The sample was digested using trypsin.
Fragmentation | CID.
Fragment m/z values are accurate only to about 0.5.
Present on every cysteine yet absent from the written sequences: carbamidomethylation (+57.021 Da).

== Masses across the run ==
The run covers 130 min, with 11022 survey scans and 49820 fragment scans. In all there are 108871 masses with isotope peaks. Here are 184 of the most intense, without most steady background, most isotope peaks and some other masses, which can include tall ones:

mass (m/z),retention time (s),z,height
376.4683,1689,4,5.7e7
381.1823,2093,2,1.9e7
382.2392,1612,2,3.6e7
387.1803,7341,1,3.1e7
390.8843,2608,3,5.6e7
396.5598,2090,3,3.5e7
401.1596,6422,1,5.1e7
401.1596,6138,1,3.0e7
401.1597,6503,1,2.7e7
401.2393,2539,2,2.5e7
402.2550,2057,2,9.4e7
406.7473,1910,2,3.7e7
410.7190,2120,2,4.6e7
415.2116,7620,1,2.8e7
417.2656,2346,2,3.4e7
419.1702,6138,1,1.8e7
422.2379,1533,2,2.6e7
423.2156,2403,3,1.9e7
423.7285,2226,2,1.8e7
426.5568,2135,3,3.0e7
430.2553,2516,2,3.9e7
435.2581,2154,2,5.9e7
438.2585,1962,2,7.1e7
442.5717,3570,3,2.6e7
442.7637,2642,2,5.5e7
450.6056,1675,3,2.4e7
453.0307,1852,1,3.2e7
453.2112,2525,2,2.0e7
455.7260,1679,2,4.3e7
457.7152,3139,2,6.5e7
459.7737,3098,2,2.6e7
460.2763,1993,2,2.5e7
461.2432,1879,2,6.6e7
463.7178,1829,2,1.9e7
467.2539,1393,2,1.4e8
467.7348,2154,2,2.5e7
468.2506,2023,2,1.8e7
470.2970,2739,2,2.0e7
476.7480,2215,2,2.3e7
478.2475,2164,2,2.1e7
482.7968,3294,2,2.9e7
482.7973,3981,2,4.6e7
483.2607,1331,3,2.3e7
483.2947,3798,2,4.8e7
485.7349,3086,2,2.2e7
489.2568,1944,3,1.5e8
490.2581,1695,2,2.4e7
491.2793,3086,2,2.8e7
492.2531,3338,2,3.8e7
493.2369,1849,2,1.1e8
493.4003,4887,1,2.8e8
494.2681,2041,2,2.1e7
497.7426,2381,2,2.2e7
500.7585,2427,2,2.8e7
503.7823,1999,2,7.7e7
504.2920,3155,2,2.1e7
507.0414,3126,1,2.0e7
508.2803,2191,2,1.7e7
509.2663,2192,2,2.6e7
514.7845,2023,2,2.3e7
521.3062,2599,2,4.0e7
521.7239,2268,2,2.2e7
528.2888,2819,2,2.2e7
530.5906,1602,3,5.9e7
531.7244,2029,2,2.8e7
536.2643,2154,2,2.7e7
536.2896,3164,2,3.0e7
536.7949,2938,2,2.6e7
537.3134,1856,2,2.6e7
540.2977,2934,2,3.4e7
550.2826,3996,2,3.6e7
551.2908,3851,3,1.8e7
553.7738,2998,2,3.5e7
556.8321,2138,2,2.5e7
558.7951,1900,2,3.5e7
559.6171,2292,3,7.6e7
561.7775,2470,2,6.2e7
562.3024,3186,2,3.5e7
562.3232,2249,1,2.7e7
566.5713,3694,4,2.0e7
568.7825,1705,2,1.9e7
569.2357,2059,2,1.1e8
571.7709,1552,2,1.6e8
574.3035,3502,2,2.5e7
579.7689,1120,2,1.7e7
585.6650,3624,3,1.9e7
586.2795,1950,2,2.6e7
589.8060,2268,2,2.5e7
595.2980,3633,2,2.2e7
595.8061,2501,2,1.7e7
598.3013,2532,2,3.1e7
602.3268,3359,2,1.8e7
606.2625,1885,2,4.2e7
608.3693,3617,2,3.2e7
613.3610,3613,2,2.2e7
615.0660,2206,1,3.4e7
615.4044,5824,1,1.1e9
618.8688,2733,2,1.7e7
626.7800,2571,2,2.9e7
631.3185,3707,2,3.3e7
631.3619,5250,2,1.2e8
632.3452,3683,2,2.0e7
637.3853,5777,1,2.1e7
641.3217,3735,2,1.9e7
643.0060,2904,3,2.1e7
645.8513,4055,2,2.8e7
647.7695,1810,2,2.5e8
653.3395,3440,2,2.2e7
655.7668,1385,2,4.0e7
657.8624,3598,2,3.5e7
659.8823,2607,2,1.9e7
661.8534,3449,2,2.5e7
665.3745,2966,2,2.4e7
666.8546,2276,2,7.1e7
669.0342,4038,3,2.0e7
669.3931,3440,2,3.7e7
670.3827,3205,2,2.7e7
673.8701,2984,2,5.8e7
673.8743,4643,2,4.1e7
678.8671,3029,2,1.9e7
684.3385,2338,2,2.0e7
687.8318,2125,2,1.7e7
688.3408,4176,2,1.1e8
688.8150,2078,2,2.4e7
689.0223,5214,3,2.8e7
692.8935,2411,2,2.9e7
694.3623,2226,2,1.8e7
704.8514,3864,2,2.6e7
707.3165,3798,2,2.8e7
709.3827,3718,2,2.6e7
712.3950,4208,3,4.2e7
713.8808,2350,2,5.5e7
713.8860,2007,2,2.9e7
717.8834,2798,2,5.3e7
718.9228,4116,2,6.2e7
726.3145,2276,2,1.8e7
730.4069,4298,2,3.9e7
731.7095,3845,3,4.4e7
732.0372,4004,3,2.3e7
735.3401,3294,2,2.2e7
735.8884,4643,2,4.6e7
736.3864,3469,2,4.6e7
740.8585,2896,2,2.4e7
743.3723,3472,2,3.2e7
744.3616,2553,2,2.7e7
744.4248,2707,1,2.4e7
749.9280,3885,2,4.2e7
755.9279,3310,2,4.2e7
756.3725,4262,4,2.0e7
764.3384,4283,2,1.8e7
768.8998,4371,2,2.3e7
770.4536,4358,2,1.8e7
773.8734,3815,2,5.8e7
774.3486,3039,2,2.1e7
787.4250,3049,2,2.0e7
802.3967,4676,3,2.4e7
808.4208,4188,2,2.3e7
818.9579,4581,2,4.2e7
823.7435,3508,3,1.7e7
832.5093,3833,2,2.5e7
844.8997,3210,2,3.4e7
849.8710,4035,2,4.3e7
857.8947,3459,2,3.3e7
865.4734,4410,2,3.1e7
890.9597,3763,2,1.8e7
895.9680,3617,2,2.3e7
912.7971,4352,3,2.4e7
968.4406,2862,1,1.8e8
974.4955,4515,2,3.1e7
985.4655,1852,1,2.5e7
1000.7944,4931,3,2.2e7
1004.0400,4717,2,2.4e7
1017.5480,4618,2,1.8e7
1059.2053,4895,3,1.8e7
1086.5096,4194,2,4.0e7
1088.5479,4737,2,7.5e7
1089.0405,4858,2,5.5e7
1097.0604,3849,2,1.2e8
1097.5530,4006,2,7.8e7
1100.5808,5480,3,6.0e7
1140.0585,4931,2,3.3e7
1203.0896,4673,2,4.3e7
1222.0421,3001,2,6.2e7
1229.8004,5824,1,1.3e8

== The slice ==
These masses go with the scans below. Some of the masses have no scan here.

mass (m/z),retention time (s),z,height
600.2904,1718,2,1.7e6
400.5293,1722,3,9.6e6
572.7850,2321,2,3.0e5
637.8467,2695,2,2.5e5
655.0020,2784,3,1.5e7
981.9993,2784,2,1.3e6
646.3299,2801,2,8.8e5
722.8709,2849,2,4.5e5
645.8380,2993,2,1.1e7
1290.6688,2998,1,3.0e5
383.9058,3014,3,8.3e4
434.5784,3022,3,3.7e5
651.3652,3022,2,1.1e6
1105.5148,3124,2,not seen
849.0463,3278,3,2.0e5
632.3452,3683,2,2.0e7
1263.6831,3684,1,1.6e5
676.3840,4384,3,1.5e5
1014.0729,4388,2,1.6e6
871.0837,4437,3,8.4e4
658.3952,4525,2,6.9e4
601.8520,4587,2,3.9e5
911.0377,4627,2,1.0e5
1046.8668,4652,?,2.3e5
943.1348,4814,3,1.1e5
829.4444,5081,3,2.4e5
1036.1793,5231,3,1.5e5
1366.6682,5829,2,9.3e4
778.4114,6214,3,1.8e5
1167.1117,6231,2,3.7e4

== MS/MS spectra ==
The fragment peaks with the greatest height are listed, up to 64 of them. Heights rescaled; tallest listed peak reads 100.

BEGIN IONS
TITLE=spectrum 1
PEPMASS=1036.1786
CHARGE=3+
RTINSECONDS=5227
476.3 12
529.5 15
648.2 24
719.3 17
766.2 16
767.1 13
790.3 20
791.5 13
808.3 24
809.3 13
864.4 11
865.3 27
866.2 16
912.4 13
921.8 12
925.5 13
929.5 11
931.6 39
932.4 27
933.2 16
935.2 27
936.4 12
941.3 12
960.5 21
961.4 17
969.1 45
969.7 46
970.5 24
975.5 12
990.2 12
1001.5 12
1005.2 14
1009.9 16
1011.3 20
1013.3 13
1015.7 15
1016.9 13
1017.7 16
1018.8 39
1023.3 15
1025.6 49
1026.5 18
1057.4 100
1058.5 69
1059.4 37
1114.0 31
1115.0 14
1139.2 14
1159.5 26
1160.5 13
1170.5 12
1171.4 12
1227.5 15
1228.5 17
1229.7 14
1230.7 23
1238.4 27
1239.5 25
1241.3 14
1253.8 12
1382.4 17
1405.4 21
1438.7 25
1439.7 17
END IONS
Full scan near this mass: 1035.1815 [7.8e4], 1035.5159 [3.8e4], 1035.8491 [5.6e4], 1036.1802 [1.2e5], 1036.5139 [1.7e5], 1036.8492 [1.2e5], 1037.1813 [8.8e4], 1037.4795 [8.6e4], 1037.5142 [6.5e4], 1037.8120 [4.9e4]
What each peak is: y4 = 476.3; y11++ = 529.5; y6 = 648.2; y7 = 719.3; b6 = 766.2; y8 = 790.3; y8 isotope = 791.5; b17-H2O++ = 931.6; y20++ = 935.2; y10 = 960.5; b18++ = 969.1; b19++ = 1025.6; y11 = 1057.4; y11 isotope = 1058.5; b22++ = 1159.5; y12 = 1170.5; y13 = 1227.5; b10 = 1238.4; b10 isotope = 1239.5
Call: FFPNEMPDFIPETAATAGIPAVAAGDSLTR - 90%

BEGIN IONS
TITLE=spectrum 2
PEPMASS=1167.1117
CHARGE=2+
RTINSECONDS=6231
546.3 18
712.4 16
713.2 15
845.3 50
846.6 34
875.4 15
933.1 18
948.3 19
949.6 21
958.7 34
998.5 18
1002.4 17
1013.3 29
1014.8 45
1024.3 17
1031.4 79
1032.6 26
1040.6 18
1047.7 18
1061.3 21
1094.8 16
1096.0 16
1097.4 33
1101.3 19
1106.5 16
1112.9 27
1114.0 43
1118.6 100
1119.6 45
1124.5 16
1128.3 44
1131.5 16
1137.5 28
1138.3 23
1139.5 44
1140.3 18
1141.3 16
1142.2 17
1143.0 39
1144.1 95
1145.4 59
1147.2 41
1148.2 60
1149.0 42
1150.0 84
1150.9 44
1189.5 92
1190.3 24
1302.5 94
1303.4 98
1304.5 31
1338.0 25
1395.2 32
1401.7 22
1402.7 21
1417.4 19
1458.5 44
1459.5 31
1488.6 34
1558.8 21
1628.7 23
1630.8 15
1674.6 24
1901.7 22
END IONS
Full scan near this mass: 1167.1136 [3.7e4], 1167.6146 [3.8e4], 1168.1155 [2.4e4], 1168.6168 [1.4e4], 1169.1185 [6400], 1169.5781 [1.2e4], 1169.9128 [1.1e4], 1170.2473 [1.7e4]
What each peak is: y4 = 546.3; y7 = 845.3; b9 = 875.4; y8 = 958.7; b11-H2O = 1013.3; y19++ = 1014.8; b11 = 1031.4; b11 isotope = 1032.6; y9-NH3 = 1101.3; y9 = 1118.6; y9 isotope = 1119.6; y21++ = 1131.5; y10 = 1189.5; y10 isotope = 1190.3; y11 = 1302.5; y12 = 1401.7; y12 isotope = 1402.7; y13 = 1458.5; y13 isotope = 1459.5; b15 = 1488.6; y15 = 1628.7; b17 = 1674.6
Call: AAYALSQGLGVIACIGELLEER - 99%

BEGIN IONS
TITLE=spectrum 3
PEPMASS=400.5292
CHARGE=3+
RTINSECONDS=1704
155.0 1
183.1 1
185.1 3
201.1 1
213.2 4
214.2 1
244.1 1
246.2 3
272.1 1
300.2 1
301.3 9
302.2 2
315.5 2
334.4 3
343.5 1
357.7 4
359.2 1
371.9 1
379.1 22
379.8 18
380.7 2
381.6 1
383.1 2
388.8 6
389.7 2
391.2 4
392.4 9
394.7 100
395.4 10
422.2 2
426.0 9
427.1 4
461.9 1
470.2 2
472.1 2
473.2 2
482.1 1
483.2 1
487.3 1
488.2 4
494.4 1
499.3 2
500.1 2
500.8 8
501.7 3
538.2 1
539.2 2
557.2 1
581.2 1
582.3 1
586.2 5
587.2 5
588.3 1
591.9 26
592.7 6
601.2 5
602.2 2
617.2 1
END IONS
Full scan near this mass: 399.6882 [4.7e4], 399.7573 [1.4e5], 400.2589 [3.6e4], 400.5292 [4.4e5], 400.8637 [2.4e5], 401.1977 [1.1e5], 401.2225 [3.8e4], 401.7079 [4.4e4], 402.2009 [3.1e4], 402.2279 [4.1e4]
What each peak is: y5++ = 301.3; y7++ = 379.1; b8-H2O++ = 392.4; p-H2O+++ = 394.7; b4-NH3 = 426.0; b4-NH3 isotope = 427.1; y4 = 470.2; y9++ = 500.8; y5 = 601.2; y5 isotope = 602.2
Call: QAGWGVMASHR - 99%

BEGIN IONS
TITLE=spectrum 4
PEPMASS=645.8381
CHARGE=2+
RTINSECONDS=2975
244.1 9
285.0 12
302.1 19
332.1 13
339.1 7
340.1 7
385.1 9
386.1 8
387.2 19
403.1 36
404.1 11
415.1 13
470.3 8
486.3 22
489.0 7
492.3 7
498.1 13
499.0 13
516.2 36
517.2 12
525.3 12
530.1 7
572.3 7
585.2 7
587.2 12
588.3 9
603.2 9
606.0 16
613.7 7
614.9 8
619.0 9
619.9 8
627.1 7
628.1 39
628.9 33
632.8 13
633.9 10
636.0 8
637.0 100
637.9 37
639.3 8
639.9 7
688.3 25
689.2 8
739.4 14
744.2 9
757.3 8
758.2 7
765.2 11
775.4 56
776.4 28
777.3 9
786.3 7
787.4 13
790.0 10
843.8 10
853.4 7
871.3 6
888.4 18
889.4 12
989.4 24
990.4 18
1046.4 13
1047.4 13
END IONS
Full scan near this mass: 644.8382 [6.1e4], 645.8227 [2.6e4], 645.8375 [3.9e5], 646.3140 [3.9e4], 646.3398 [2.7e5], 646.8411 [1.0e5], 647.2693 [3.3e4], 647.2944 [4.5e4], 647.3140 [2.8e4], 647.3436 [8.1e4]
What each peak is: b2 = 302.1; y3 = 332.1; b3-H2O = 385.1; y4 or b3 = 403.1; b4-H2O = 498.1; b4 or y5 = 516.2; b5-H2O = 585.2; y6 = 587.2; b5 = 603.2; p-H2O++ = 637.0; y7 = 688.3; y7 isotope = 689.2; y8 = 775.4; y8 isotope = 776.4; b8 or y9 = 888.4; y10 = 989.4; y10 isotope = 990.4
Call: WDTISTAIANAK - 99%

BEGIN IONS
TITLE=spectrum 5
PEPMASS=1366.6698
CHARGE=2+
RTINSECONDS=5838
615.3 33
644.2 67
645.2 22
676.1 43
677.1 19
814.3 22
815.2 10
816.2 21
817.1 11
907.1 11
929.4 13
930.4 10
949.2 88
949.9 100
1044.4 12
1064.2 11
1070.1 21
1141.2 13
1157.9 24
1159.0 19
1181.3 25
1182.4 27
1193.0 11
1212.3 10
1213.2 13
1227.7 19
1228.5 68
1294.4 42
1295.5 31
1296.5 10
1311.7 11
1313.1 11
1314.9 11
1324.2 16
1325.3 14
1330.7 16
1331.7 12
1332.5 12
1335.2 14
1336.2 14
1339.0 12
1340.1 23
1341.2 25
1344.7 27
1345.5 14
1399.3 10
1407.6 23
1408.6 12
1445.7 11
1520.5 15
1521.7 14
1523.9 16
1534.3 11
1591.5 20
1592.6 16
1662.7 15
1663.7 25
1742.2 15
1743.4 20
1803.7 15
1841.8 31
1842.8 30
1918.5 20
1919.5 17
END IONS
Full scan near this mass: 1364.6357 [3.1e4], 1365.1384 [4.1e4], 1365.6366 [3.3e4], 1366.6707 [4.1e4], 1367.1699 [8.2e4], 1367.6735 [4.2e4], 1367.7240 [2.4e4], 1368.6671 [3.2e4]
What each peak is: y6 = 644.2; y6 isotope = 645.2; b6 = 676.1; b6 isotope = 677.1; y8 = 814.3; y8 isotope = 815.2; b8 = 907.1; y9 = 929.4; y18++ = 949.2; y10 = 1044.4; b9 = 1070.1; b10 = 1141.2; y11 = 1181.3; y22++ = 1193.0; b11 = 1212.3; y23++ = 1228.5; y12 = 1294.4; y12 isotope = 1295.5; y13 = 1407.6; y13 isotope = 1408.6; y14 = 1520.5; y14 isotope = 1521.7; y15 = 1591.5; y15 isotope = 1592.6; y16 = 1662.7; b16 = 1803.7; b17 = 1918.5; b17 isotope = 1919.5
Call: (+42.01)-SFAEQACAYAALILHDDGIPITGEK - 99%

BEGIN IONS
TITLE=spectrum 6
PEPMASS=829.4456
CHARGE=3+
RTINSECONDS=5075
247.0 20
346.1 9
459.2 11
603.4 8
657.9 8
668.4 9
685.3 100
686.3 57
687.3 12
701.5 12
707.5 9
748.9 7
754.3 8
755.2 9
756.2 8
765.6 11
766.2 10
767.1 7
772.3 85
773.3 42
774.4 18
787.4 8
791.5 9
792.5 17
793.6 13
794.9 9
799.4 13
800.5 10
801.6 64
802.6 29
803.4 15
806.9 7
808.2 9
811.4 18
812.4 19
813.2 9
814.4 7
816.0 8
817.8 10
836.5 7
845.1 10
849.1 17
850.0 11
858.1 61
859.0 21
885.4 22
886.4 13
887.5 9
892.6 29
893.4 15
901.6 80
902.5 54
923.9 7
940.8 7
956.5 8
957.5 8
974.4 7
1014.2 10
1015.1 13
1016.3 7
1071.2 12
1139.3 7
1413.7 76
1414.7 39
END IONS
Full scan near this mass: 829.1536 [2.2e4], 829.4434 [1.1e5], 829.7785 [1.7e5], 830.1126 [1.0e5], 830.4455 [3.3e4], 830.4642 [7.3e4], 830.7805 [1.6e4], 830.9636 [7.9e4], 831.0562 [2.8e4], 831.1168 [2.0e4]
What each peak is: y3 = 346.1; y4 = 459.2; b5 = 603.4; y6 = 685.3; y6 isotope = 686.3; b13++ = 701.5; y7-H2O = 754.3; y7-NH3 = 755.2; b14++ = 766.2; y7 = 772.3; y7 isotope = 773.3; b15++ = 801.6; y16-H2O++ = 811.4; b16-H2O++ = 849.1; b16++ = 858.1; y8 = 885.4; b17-H2O++ = 892.6; b17++ = 901.6; b18-H2O++ = 940.8; y9 = 956.5; b20++ = 1071.2
Call: KVDLFEN(+0.98)GTIAIVEAISPELGNR - 70%; other - 30%

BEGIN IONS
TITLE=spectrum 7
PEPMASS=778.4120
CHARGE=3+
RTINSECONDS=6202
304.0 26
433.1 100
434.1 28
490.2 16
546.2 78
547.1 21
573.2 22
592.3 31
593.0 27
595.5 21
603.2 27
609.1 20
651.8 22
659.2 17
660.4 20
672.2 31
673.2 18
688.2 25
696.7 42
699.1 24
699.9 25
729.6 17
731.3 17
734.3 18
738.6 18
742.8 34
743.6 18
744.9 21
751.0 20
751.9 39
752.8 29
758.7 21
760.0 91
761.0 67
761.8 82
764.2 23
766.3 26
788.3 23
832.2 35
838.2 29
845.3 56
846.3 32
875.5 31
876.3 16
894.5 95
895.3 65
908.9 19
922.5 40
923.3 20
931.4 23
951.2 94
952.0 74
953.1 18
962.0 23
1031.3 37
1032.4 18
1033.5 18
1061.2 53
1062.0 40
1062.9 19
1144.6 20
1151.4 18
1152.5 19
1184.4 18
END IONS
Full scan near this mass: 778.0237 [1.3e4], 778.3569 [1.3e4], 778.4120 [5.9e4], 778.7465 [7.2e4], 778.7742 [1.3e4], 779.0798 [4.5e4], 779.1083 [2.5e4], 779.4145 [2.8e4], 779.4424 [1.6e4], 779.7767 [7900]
The same neutral mass as scan 2, in a different charge state and at about the same time. Shared peaks include that scan's b9, b11, y4 and y7.
What each peak is: y2 = 304.0; y3 = 433.1; y3 isotope = 434.1; b5 = 490.2; y4 = 546.2; y4 isotope = 547.1; b12++ = 573.2; y11++ = 651.8; y5 = 659.2; b14++ or b7-NH3 = 688.2; b15++ = 744.9; y6 = 788.3; y7 = 845.3; y7 isotope = 846.3; b9 = 875.5; b9 isotope = 876.3; b18++ = 894.5; y17++ = 922.5; b19++ = 951.2; b11 = 1031.3; b11 isotope = 1032.4; b12 = 1144.6
Call: AAYALSQGLGVIACIGELLEER - 90%

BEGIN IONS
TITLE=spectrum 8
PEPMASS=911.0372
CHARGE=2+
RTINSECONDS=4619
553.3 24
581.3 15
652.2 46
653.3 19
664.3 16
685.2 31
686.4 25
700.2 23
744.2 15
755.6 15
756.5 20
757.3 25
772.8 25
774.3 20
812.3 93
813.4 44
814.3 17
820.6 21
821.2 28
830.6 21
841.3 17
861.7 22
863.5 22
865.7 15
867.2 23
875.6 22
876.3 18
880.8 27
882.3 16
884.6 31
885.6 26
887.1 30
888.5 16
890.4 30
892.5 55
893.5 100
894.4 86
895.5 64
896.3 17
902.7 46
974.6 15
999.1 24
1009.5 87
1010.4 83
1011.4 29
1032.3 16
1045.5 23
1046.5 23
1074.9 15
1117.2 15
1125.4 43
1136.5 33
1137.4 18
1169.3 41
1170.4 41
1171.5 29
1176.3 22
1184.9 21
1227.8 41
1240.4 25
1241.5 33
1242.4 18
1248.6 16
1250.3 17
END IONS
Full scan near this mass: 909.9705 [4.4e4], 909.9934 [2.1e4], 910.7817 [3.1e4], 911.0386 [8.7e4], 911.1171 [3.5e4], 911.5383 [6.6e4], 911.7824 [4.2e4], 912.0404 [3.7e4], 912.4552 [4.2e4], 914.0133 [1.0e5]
What each peak is: a6 = 553.3; b6 = 581.3; b7 = 652.2; b7 isotope = 653.3; y7 = 685.2; b8 = 812.3; b8 isotope = 813.4; y10 = 1009.5; b11 = 1136.5; b11 isotope = 1137.4; y11 = 1169.3; y12 = 1240.4
Call: VVLGVLACPNLPLASIGK - 90%

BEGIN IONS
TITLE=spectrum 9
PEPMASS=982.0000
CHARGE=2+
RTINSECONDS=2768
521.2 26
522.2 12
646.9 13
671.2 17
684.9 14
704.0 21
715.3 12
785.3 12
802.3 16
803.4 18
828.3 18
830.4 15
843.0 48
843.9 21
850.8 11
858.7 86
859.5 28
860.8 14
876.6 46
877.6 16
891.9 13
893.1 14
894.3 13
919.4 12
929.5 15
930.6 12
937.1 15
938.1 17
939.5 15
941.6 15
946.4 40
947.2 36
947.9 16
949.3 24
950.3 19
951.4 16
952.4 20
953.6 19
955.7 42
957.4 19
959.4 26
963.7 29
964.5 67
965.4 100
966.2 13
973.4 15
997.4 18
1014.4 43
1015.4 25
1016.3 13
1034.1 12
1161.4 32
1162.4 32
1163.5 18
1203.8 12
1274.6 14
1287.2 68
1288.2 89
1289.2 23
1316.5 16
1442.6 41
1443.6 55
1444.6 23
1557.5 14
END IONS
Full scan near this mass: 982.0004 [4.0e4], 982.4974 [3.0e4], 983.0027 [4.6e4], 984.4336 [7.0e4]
What each peak is: b4 = 521.2; b4 isotope = 522.2; b6-H2O = 671.2; y7 = 715.3; b7-NH3 = 785.3; b7 = 802.3; y8 = 828.3; y16++ = 843.0; b8 = 949.3; y9 = 957.4; y10-NH3 = 997.4; y10 = 1014.4; y10 isotope = 1015.4; y11 = 1161.4; y12 = 1274.6; y14 = 1442.6
Call: YDKNPALFGELAQGQSPK - 99%

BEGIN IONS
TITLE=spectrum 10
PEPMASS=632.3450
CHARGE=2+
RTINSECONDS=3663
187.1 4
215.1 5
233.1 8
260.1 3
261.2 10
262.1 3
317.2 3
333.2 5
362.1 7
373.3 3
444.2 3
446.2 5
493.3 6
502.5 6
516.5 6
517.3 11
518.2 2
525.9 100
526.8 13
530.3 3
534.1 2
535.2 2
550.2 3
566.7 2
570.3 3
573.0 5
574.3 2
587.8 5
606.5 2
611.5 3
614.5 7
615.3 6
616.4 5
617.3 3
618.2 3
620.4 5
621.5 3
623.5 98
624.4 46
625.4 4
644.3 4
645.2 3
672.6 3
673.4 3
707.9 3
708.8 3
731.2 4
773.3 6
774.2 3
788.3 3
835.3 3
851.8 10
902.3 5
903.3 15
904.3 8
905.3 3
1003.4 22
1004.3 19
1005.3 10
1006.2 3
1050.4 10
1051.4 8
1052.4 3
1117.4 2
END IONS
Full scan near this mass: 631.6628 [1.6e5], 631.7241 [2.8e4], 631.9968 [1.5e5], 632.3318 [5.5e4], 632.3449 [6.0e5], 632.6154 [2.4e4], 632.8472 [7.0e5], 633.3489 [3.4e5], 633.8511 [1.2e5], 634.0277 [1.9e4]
What each peak is: a2 = 233.1; y2 = 260.1; b2 = 261.2; b3 = 362.1; y3 = 373.3; y4 = 444.2; p-H2O++ = 623.5; y6 = 644.3; y7 = 773.3; y7 isotope = 774.2; y8 = 902.3; y9 = 1003.4; b10 = 1117.4
Call: IFTEEAEALLK - 99%

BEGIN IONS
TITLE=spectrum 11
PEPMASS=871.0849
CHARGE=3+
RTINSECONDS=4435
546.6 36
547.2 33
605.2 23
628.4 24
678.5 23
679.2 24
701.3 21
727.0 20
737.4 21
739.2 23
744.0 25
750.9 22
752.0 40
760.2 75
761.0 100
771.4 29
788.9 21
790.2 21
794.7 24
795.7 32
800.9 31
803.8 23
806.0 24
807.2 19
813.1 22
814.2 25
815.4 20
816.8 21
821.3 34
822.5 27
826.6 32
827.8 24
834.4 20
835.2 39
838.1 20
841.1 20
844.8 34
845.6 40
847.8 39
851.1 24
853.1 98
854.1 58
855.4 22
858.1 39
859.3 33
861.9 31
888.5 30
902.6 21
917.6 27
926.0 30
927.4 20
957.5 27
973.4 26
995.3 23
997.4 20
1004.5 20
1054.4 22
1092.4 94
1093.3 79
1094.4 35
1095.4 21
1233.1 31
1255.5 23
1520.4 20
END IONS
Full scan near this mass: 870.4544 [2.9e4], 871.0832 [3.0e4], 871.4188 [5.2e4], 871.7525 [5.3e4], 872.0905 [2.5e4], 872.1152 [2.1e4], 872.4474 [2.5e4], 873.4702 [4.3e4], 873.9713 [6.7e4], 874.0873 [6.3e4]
What each peak is: y10++ = 546.6; b11++ or y5 = 605.2; y11++ = 628.4; b12++ = 678.5; y13++ = 737.4; b13++ = 760.2; y7 or b7 = 761.0; y16++ or b16++ = 926.0; y9 = 995.3; b19++ = 1054.4; y10 = 1092.4; y10 isotope = 1093.3; b22++ = 1233.1; y11 = 1255.5
Call: KFNADGQFTEAFYPFSGVTDELK - 90%

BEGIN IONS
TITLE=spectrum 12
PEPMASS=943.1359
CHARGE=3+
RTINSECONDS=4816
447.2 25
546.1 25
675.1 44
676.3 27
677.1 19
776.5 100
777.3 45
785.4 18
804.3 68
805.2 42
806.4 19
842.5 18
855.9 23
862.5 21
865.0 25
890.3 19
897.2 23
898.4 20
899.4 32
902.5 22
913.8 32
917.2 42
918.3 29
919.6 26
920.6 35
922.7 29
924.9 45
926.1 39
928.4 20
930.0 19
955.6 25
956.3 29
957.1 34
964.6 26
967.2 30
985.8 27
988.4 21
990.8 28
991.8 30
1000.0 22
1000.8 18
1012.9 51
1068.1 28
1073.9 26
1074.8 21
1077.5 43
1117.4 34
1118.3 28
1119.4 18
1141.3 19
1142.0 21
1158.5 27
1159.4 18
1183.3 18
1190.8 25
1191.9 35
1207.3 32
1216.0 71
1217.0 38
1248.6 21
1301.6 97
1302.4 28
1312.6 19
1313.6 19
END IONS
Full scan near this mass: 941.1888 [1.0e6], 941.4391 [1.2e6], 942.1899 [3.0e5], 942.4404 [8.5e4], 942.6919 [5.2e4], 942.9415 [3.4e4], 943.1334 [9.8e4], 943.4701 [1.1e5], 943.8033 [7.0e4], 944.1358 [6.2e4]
What each peak is: y4 = 447.2; y5 = 546.1; y6 = 675.1; y7 = 804.3; y7 isotope = 805.2; b16++ = 855.9; y8 = 917.2; y8 isotope = 918.3; b17++ = 920.6; y17++ = 964.6; y9 = 988.4; y18++ = 1000.0; b19++ = 1012.9; b20-H2O++ = 1068.1; b20++ = 1077.5; y10 = 1117.4; y10 isotope = 1118.3; y21++ = 1158.5; y22++ = 1216.0; y24++ = 1301.6; b24++ or y12-NH3 = 1312.6
Call: LLGIDDSDAPTREDLVEALEEVNEGK - 99%

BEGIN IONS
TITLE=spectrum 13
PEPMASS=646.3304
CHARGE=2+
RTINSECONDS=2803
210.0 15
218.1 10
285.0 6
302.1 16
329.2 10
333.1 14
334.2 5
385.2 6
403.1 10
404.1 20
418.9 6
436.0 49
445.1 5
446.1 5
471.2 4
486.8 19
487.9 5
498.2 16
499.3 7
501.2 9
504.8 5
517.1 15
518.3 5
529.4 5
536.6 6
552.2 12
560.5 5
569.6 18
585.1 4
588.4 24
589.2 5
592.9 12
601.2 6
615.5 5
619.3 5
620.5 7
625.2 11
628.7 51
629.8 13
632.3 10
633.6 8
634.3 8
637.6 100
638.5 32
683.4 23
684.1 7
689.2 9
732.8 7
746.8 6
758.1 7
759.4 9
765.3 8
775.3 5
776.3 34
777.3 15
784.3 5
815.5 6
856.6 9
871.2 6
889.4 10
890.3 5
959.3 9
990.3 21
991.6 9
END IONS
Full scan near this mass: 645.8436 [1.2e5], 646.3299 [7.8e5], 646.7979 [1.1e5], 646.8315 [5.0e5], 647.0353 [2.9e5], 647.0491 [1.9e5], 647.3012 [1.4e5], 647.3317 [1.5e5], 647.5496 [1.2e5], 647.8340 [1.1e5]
What each peak is: y2 = 218.1; b2-NH3 = 285.0; b2 = 302.1; y3 = 333.1; b3-H2O = 385.2; b3 = 403.1; y4 = 404.1; y10-H2O++ = 486.8; b4-H2O = 498.2; y5 = 517.1; b5-H2O = 585.1; y6 = 588.4; y6 isotope = 589.2; p-H2O++ = 637.6; y7 = 689.2; b7 = 775.3; y8 = 776.3; y8 isotope = 777.3; y9 = 889.4; y9 isotope = 890.3; b9 = 959.3; y10 = 990.3
Call: WDTISTAIAN(+0.98)AK - 98%

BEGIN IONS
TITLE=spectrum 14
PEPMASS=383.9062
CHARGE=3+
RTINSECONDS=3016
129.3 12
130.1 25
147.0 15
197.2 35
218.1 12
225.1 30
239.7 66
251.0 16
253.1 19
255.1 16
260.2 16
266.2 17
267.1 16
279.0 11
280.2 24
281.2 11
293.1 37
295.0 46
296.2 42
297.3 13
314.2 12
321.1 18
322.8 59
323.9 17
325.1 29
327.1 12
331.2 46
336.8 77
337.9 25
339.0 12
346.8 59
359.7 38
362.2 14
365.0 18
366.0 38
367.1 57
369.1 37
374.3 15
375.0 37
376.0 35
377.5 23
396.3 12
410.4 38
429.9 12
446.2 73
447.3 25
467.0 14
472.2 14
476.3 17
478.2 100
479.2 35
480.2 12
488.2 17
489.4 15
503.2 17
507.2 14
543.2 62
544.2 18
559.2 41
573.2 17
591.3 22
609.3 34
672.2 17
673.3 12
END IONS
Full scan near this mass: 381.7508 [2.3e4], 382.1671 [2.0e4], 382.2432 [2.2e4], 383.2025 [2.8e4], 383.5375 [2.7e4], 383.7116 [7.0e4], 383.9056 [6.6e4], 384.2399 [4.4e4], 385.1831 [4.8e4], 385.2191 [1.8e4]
What each peak is: y1 = 147.0; y2 = 218.1; b5++ = 280.2; y3 = 331.2; b6++ = 336.8; b7++ = 410.4; y8++ = 429.9; b8++ = 467.0; y4 = 478.2; y4 isotope = 479.2; b4 = 488.2; b5 = 559.2; y5 = 591.3; b6 = 672.2
Call: YKVPALFLAK - 99%

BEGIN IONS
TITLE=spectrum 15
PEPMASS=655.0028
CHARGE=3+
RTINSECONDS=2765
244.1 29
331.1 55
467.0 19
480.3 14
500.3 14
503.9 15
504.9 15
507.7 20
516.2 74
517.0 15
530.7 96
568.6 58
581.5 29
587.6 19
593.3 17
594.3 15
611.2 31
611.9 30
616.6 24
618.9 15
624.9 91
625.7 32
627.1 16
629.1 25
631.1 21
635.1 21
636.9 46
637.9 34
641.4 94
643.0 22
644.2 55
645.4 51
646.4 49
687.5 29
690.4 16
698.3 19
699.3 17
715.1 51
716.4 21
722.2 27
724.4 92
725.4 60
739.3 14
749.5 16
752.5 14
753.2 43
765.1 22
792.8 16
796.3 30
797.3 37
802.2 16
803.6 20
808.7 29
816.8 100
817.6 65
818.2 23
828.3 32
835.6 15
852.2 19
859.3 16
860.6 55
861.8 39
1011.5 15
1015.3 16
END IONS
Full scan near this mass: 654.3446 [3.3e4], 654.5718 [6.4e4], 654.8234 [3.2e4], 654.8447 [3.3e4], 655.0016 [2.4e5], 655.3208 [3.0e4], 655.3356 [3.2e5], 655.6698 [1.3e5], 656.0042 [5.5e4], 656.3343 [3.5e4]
The same neutral mass as scan 9, at another charge and at about the same time. Shared peaks include that scan's b7, y7 and y8.
What each peak is: y2 = 244.1; y3 = 331.1; b9++ = 503.9; y10++ = 507.7; y5 = 516.2; y5 isotope = 517.0; b10++ = 568.6; b11++ = 624.9; y6 = 644.2; y7-NH3 = 698.3; y7 = 715.1; b13++ = 724.4; b14++ = 753.2; b7 = 802.2; b15++ = 816.8; y8 = 828.3; b16++ = 860.6
Call: YDKNPALFGELAQGQSPK - 99%

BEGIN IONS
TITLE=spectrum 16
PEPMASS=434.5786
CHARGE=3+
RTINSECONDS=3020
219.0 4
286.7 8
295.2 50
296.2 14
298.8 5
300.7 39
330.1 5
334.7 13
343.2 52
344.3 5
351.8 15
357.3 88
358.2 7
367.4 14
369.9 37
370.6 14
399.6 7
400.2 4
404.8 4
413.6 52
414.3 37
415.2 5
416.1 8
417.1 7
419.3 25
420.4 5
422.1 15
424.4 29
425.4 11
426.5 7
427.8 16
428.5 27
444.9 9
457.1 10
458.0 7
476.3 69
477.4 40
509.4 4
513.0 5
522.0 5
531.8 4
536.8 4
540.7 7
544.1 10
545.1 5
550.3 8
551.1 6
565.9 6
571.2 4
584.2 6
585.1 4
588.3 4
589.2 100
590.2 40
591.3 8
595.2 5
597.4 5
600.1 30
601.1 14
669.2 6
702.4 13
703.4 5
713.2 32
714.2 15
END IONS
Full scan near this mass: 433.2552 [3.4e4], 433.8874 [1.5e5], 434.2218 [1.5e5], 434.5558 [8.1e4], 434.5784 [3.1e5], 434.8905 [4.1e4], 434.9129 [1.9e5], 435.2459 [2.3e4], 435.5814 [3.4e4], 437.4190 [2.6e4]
What each peak is: y5++ = 295.2; b4++ = 300.7; y6++ = 351.8; b5++ = 357.3; b6++ = 413.6; p-H2O+++ = 428.5; y7++ = 444.9; b7++ = 457.1; y4 = 476.3; y8++ = 509.4; y5 = 589.2; y5 isotope = 590.2; b4 = 600.1; b4 isotope = 601.1; y6 = 702.4; y6 isotope = 703.4; b5 = 713.2; b5 isotope = 714.2
Call: RQEWLLSELK - 99%

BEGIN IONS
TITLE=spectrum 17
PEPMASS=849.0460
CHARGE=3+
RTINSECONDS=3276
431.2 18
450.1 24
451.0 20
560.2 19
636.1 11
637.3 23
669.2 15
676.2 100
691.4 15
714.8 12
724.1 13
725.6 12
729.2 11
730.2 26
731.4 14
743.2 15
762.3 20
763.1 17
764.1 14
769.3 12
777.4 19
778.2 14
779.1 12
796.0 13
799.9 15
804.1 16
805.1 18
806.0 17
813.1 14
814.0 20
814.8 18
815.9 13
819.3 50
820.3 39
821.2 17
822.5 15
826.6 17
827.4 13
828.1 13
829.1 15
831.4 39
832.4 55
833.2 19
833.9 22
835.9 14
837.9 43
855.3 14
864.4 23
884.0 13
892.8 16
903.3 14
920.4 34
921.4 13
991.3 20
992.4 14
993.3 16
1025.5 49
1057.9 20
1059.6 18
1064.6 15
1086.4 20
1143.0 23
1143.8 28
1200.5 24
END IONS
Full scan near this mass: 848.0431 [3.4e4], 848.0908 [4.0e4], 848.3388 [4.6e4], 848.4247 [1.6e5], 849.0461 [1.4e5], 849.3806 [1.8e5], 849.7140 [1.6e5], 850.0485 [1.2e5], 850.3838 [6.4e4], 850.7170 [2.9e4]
What each peak is: y4 = 431.2; y5 = 560.2; b12++ = 669.2; y6 = 691.4; y7 = 762.3; y8 = 819.3; b8 = 832.4; b8 isotope = 833.2; b17++ = 892.8; b9 = 903.3; y9 = 920.4; y9 isotope = 921.4; y10 = 991.3; y10 isotope = 992.4; b19++ = 993.3; b20++ = 1057.9; b21++ = 1086.4; b22++ = 1143.0; b23++ = 1200.5
Call: VKDQGSCGACWSFAATGAMEGINK - 99%

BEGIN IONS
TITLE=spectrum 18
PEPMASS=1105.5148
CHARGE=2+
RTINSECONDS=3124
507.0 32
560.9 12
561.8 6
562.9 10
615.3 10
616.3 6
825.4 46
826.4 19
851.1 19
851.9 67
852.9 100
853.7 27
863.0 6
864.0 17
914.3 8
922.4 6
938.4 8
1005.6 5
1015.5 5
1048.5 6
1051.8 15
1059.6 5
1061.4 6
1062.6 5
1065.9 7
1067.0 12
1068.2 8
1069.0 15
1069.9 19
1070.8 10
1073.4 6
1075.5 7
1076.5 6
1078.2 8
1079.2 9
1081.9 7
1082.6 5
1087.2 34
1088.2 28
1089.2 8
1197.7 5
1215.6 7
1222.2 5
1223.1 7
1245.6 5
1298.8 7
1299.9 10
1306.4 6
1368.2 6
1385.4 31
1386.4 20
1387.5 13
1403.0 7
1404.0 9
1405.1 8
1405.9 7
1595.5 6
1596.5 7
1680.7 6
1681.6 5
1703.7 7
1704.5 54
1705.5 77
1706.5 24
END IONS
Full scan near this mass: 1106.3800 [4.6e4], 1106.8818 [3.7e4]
What each peak is: y6 = 615.3; y8 = 825.4; y8 isotope = 826.4; y9 = 938.4; b9 = 1087.2; b9 isotope = 1088.2; b12 = 1385.4; b12 isotope = 1386.4; b14 = 1595.5; b14 isotope = 1596.5
Call: HMIEDDCADNAIPLPNVTGK - 55%; other - 45%

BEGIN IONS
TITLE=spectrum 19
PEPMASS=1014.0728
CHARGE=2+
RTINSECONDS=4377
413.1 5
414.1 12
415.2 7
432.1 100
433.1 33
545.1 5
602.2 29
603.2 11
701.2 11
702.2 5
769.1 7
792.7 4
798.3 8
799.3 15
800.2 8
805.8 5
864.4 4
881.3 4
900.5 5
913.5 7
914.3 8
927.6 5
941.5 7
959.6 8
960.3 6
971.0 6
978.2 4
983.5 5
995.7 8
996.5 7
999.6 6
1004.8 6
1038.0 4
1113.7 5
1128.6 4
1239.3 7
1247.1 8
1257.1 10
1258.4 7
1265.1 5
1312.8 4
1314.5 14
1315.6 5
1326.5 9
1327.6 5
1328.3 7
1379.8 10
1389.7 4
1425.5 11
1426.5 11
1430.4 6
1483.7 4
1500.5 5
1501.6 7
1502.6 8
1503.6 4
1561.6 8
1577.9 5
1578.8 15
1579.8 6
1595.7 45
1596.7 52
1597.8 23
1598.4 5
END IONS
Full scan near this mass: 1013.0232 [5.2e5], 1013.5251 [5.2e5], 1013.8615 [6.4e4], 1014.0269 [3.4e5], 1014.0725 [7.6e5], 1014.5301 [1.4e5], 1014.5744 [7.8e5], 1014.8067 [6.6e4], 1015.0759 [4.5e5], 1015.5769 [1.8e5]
What each peak is: b4 = 413.1; y4 = 432.1; y4 isotope = 433.1; y5 = 545.1; y6 = 602.2; y6 isotope = 603.2; y7 = 701.2; y7 isotope = 702.2; y17++ = 864.4; b9-H2O = 881.3; p-H2O++ = 1004.8; y11 = 1128.6; b13 = 1326.5; b13 isotope = 1327.6; b14 = 1425.5; b14 isotope = 1426.5; y15-H2O = 1483.7; y15 = 1501.6; y15 isotope = 1502.6; b16-NH3 = 1578.8; b16-NH3 isotope = 1579.8; b16 = 1595.7; y16-H2O = 1596.7; y16-H2O isotope = 1597.8
Call: IGELLSTGQISNIVGIPTSK - 90%

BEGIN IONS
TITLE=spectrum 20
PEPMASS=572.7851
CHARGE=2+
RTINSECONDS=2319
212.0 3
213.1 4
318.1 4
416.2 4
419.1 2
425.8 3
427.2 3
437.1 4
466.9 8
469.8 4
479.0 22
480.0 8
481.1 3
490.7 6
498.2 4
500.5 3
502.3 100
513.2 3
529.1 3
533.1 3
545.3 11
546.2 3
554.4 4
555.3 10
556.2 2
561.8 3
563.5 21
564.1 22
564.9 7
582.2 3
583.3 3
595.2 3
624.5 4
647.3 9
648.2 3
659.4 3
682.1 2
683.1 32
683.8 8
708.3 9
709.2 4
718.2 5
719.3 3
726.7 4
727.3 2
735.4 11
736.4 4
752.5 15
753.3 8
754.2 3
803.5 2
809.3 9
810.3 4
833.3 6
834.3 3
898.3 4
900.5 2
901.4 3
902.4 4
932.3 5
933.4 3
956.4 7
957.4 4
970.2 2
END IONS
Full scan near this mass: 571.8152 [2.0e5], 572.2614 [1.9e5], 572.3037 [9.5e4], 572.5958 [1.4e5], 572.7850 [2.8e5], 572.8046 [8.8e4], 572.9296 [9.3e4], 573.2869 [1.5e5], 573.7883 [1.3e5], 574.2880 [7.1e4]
What each peak is: b3-H2O = 318.1; y3 = 416.2; b4-H2O = 419.1; b4 = 437.1; y7++ = 479.0; y4 = 545.3; y4 isotope = 546.2; p-H2O++ = 563.5; b5-H2O = 582.2; y5 = 708.3; y5 isotope = 709.2; y6 = 809.3; y6 isotope = 810.3; y7 = 956.4; y7 isotope = 957.4
Call: STFTYEQLR - 99%

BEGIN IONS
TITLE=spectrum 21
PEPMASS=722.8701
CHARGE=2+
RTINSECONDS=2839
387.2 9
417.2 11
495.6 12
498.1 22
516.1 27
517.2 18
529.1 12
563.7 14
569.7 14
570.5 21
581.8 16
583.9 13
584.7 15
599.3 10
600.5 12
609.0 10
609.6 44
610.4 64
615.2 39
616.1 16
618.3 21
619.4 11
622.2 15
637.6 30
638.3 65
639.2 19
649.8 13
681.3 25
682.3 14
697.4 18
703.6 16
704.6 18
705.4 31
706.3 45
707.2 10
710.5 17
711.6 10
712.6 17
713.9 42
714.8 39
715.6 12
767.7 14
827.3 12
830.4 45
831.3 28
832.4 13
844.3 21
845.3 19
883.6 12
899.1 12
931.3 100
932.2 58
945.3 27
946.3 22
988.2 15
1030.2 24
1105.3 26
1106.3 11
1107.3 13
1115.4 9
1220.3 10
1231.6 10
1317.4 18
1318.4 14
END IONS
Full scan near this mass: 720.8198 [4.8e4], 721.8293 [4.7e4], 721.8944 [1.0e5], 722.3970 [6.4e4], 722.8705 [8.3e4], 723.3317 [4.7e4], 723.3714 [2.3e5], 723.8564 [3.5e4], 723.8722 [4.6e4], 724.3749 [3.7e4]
What each peak is: y10++ = 609.6; b5 = 615.2; b5 isotope = 616.1; y5 = 618.3; y5 isotope = 619.4; p-H2O++ = 713.9; b7 = 827.3; y7 = 830.4; y7 isotope = 831.3; y8 = 945.3; y9 = 1105.3; y9 isotope = 1106.3
Call: LLLCDPDTQEIK - 99%

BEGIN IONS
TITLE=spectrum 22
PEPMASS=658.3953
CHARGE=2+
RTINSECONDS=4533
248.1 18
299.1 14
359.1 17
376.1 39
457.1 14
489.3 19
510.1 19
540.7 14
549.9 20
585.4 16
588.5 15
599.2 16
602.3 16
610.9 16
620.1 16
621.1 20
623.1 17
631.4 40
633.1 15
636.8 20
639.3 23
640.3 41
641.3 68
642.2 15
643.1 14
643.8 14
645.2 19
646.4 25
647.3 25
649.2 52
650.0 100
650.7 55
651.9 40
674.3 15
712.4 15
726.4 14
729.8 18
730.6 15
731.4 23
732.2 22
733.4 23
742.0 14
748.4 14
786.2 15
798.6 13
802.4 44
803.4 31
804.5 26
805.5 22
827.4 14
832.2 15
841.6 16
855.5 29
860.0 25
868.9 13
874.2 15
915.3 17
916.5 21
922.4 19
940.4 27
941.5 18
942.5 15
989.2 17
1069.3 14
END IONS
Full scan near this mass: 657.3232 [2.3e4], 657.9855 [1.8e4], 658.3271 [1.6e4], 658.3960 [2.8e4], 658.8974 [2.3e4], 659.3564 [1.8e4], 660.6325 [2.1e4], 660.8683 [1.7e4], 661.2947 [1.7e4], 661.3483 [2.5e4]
What each peak is: y2 = 248.1; y3-NH3 = 359.1; y3 = 376.1; y4 = 489.3; y5 = 602.3; p-H2O++ = 649.2; y6 = 731.4; y7 = 802.4; b8 = 827.4; y8 = 915.3; b9-H2O = 922.4; b9 = 940.4; b9 isotope = 941.5
Call: LSSIIAEILQTK - 99%

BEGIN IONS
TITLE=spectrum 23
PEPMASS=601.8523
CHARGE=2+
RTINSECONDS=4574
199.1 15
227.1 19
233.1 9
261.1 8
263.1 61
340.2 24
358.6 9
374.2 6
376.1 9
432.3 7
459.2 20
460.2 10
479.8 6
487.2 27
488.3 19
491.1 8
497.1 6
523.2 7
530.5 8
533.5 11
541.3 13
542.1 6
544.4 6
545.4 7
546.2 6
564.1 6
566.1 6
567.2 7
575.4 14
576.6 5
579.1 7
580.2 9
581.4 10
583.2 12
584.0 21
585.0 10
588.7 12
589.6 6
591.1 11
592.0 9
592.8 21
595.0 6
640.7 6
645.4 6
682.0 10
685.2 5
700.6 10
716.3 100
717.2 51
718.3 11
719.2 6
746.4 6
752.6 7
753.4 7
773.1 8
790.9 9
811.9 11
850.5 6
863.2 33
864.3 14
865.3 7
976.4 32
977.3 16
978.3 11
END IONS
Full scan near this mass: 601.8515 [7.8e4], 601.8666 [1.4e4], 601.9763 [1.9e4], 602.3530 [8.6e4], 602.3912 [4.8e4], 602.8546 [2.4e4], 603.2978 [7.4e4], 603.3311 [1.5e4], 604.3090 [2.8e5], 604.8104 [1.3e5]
What each peak is: a2 = 199.1; b2 = 227.1; b3 = 340.2; y6++ = 358.6; y7++ = 432.3; a4 = 459.2; b4 = 487.2; y9++ = 545.4; p-H2O++ = 592.8; y6 = 716.3; y6 isotope = 717.2; y7 = 863.2; y7 isotope = 864.3; y8 = 976.4; y8 isotope = 977.3
Call: LLLFPIMEAR - 99%

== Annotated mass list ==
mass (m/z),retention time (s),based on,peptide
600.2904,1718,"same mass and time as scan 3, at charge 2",QAGWGVMASHR
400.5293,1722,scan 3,QAGWGVMASHR
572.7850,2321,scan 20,STFTYEQLR
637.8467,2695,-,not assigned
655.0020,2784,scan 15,YDKNPALFGELAQGQSPK
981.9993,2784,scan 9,YDKNPALFGELAQGQSPK
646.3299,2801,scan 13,WDTISTAIAN(+0.98)AK
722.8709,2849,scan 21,LLLCDPDTQEIK
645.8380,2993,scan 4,WDTISTAIANAK
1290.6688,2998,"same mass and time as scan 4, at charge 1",WDTISTAIANAK
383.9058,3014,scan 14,YKVPALFLAK
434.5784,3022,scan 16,RQEWLLSELK
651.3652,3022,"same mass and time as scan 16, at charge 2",RQEWLLSELK
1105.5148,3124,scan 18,HMIEDDCADNAIPLPNVTGK (uncertain)
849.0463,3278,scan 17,VKDQGSCGACWSFAATGAMEGINK
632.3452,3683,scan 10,IFTEEAEALLK
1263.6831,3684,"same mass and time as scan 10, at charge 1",IFTEEAEALLK
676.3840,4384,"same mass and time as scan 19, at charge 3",IGELLSTGQISNIVGIPTSK
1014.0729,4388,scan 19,IGELLSTGQISNIVGIPTSK
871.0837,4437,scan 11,KFNADGQFTEAFYPFSGVTDELK
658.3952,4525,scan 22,LSSIIAEILQTK
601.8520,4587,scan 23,LLLFPIMEAR
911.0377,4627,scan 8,VVLGVLACPNLPLASIGK
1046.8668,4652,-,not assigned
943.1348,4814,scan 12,LLGIDDSDAPTREDLVEALEEVNEGK
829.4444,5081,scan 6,KVDLFEN(+0.98)GTIAIVEAISPELGNR (uncertain)
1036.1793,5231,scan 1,FFPNEMPDFIPETAATAGIPAVAAGDSLTR
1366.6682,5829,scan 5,(+42.01)-SFAEQACAYAALILHDDGIPITGEK
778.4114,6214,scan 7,AAYALSQGLGVIACIGELLEER
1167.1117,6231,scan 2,AAYALSQGLGVIACIGELLEER